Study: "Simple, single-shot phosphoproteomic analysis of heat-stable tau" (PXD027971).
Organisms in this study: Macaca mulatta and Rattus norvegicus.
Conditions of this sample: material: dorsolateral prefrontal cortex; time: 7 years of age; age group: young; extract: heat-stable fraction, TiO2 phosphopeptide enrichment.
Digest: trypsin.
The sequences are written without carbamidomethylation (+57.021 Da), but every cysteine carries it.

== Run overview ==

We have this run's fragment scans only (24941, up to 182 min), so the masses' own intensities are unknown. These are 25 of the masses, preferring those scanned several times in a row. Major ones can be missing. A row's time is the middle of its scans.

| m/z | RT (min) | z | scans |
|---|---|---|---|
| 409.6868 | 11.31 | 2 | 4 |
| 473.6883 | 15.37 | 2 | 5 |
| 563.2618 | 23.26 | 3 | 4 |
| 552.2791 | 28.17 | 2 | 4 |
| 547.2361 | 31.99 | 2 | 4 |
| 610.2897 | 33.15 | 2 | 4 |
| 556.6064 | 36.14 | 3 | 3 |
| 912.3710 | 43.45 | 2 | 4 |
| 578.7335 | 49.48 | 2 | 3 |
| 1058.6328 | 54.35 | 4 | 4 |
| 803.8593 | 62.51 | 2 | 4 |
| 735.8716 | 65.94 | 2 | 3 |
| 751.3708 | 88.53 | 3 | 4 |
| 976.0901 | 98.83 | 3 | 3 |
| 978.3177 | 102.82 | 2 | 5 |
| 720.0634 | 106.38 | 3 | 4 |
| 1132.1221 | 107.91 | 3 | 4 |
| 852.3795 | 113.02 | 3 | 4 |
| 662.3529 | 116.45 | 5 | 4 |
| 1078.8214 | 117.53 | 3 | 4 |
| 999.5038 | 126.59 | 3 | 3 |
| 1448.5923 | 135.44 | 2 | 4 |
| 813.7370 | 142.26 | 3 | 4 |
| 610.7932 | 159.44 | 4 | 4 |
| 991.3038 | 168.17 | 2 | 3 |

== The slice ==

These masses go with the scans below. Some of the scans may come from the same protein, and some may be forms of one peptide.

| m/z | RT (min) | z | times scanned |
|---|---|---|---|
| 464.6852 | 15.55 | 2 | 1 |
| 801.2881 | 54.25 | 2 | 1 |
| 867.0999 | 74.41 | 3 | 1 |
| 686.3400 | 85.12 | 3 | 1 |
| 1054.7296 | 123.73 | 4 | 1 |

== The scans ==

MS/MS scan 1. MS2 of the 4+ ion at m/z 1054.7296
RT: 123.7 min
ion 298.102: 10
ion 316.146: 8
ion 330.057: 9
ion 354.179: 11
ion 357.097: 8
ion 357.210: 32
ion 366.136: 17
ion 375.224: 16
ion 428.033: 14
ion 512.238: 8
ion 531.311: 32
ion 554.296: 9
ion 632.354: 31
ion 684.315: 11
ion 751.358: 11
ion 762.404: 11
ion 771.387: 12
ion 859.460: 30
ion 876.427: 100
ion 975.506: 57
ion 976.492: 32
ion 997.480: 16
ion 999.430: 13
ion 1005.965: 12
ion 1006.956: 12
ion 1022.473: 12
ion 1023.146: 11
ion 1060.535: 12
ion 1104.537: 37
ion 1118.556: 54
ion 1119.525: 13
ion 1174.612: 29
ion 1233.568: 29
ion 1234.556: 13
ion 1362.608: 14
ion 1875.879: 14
Marked peaks:
ion	m/z
y8	876.427
y9	975.506
y10	1104.537
y3-H2O	357.210
y5	531.311
y6	632.354
b8	859.460
y11	1233.568
y3	375.224
y12	1362.608
b10	1060.535
internal-PTVQEE	684.315
Top hit: FKVQGEAVSNIQENTQT[Phospho]PTVQEESEEEEVDETGVEVK, 0.50 or FKVQGEAVSNIQENTQTPTVQEES[Phospho]EEEEVDETGVEVK, 0.20 or FKVQGEAVSNIQENT[Phospho]QTPTVQEESEEEEVDETGVEVK, 0.10 or FKVQGEAVSNIQENTQTPT[Phospho]VQEESEEEEVDETGVEVK, 0.10
These differ only in where the modification sits.

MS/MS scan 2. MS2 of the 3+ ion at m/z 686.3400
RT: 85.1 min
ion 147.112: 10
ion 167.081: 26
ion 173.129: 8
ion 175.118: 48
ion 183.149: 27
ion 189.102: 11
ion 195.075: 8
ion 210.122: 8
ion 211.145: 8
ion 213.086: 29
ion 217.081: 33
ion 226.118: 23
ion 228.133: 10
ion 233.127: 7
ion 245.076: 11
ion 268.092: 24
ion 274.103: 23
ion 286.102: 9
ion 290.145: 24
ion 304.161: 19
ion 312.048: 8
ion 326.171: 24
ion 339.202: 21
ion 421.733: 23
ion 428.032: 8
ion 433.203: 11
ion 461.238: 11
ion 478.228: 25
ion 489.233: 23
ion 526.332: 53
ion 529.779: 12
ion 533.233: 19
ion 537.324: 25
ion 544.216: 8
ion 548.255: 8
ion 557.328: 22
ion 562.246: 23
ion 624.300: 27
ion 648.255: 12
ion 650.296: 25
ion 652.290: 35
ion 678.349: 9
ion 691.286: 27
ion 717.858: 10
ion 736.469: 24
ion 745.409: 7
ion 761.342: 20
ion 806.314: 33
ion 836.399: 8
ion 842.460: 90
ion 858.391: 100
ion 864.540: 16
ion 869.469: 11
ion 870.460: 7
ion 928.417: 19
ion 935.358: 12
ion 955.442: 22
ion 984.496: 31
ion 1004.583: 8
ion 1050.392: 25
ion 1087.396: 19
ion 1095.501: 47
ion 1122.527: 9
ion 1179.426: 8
Marked peaks:
ion	m/z
y7	858.391
b5	526.332
y1	175.118
y10-H3PO4	1095.501
y8²⁺	478.228
b7	736.469
internal-PLD	326.171
y2	290.145
y8	955.442
b3-NH3	339.202
y6	761.342
y4	533.233
y5	648.255
b10-H3PO4	1004.583
y10-H3PO4²⁺	548.255
b2-NH3	211.145
Top hit: KVQVAPLQAS[Phospho]PPLDQDDR, 0.99
Probable co-eluting peptide: YPDLYPQEDEDEEEER, charge 3, m/z 685.95; its peaks: y2 304.161, y3 433.203, b4 489.233, y4 562.246, b5 652.290, y5 691.286, y6 806.314, y7 935.358, y9 1179.426

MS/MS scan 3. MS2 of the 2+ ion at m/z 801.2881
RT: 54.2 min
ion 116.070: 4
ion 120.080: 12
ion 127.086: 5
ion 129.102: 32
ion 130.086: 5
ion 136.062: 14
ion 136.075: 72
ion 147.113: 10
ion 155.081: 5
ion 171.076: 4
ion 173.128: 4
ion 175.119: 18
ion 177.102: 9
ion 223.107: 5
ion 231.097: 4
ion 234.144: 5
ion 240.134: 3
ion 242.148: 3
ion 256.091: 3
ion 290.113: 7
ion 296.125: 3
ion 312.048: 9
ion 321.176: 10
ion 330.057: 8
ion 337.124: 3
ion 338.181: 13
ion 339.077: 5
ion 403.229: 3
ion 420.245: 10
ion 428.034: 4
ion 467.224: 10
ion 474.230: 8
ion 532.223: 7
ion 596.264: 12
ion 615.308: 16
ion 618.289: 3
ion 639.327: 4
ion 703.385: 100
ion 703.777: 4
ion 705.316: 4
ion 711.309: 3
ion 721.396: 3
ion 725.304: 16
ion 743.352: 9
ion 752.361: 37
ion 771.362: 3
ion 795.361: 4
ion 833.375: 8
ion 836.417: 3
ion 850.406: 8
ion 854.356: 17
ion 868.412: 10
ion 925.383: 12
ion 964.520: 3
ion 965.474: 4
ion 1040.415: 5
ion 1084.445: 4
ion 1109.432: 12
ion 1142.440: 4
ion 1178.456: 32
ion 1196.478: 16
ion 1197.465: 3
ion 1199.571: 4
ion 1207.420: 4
Marked peaks:
ion	m/z
imm Y	136.075
y1	175.119
y6	854.356
y10-H3PO4	1196.478
y5	725.304
y2	338.181
y7	925.383
y9-H3PO4	1109.432
y4	596.264
y3	467.224
b3-H2O	290.113
y8	1040.415
y9	1207.420
Top hit: GSYSS[Phospho]DAEEEEYR, 0.98

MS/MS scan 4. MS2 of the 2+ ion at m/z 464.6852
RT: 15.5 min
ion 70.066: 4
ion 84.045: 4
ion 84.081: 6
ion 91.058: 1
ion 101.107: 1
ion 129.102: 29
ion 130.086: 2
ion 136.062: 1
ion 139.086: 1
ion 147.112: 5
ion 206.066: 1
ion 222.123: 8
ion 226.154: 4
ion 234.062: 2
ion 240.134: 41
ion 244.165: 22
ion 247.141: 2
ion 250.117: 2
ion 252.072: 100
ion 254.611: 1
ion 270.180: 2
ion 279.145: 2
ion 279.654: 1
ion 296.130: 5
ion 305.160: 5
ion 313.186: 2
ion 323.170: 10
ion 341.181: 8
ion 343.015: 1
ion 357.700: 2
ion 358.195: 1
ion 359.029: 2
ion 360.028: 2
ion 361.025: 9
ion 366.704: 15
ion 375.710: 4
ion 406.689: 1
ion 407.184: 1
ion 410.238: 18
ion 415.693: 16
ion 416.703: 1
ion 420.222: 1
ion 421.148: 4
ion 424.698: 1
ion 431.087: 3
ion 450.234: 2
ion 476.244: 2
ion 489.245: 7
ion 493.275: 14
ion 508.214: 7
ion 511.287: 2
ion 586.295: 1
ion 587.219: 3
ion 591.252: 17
Marked peaks:
ion	m/z
b3	240.134
y1-H2O	129.102
y2	244.165
y4-H3PO4	410.238
y5-H3PO4	591.252
precursor-H3PO4²⁺	415.693
b4-H3PO4	323.170
b3-H2O	222.123
y4	508.214
imm K-NH3	84.081
y1	147.112
y5-H3PO4²⁺	296.130
imm P	70.066
y2-H2O	226.154
b4	421.148
b6-H3PO4	587.219
y1-NH3	130.086
y3-H3PO4	313.186
y4²⁺	254.611
imm K	101.107
b5-H3PO4	420.222
Top hit: APAT[Phospho]PS[Phospho]PK, 0.90

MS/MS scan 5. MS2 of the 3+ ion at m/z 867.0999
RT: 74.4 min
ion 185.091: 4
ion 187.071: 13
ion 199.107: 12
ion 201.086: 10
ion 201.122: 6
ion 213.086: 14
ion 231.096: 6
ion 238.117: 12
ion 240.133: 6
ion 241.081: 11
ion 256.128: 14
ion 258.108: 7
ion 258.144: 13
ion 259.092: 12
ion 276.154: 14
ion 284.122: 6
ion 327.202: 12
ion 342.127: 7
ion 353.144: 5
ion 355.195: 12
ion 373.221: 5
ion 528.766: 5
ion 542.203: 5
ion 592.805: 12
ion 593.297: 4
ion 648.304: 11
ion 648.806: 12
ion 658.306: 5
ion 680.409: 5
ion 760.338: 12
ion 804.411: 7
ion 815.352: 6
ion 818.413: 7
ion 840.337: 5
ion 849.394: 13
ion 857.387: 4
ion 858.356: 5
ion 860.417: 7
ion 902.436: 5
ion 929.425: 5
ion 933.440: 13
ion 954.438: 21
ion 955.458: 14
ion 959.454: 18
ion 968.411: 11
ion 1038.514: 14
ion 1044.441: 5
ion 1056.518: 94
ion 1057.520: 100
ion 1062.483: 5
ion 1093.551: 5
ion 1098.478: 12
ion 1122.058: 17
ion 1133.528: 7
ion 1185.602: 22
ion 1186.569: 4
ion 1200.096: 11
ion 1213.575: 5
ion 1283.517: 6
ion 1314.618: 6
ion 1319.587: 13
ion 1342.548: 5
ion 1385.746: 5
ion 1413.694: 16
Marked peaks: none
Top hit: no peptide assigned

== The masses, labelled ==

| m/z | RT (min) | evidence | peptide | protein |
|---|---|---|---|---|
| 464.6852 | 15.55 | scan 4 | APAT[Phospho]PS[Phospho]PK | NACA |
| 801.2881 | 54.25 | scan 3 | GSYSS[Phospho]DAEEEEYR | TJP2 |
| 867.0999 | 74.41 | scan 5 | unassigned | - |
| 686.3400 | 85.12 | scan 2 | KVQVAPLQAS[Phospho]PPLDQDDR | TJP2 |
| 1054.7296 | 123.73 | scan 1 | FKVQGEAVSNIQENTQT[Phospho]PTVQEESEEEEVDETGVEVK (site uncertain) | NACA |

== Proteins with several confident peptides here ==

- Scans 1 and 4: 2 peptides of Nascent polypeptide associated complex subunit alpha (NACA, A0A1D5QEZ4). These scans cover residues 960-967 and 1914-1950 of its 1986 residues.
- Scans 2 and 3: 2 peptides of Tight junction protein 2 (TJP2, A0A1D5QPT5). These scans cover residues 152-169 and 1184-1196 of its 1219 residues.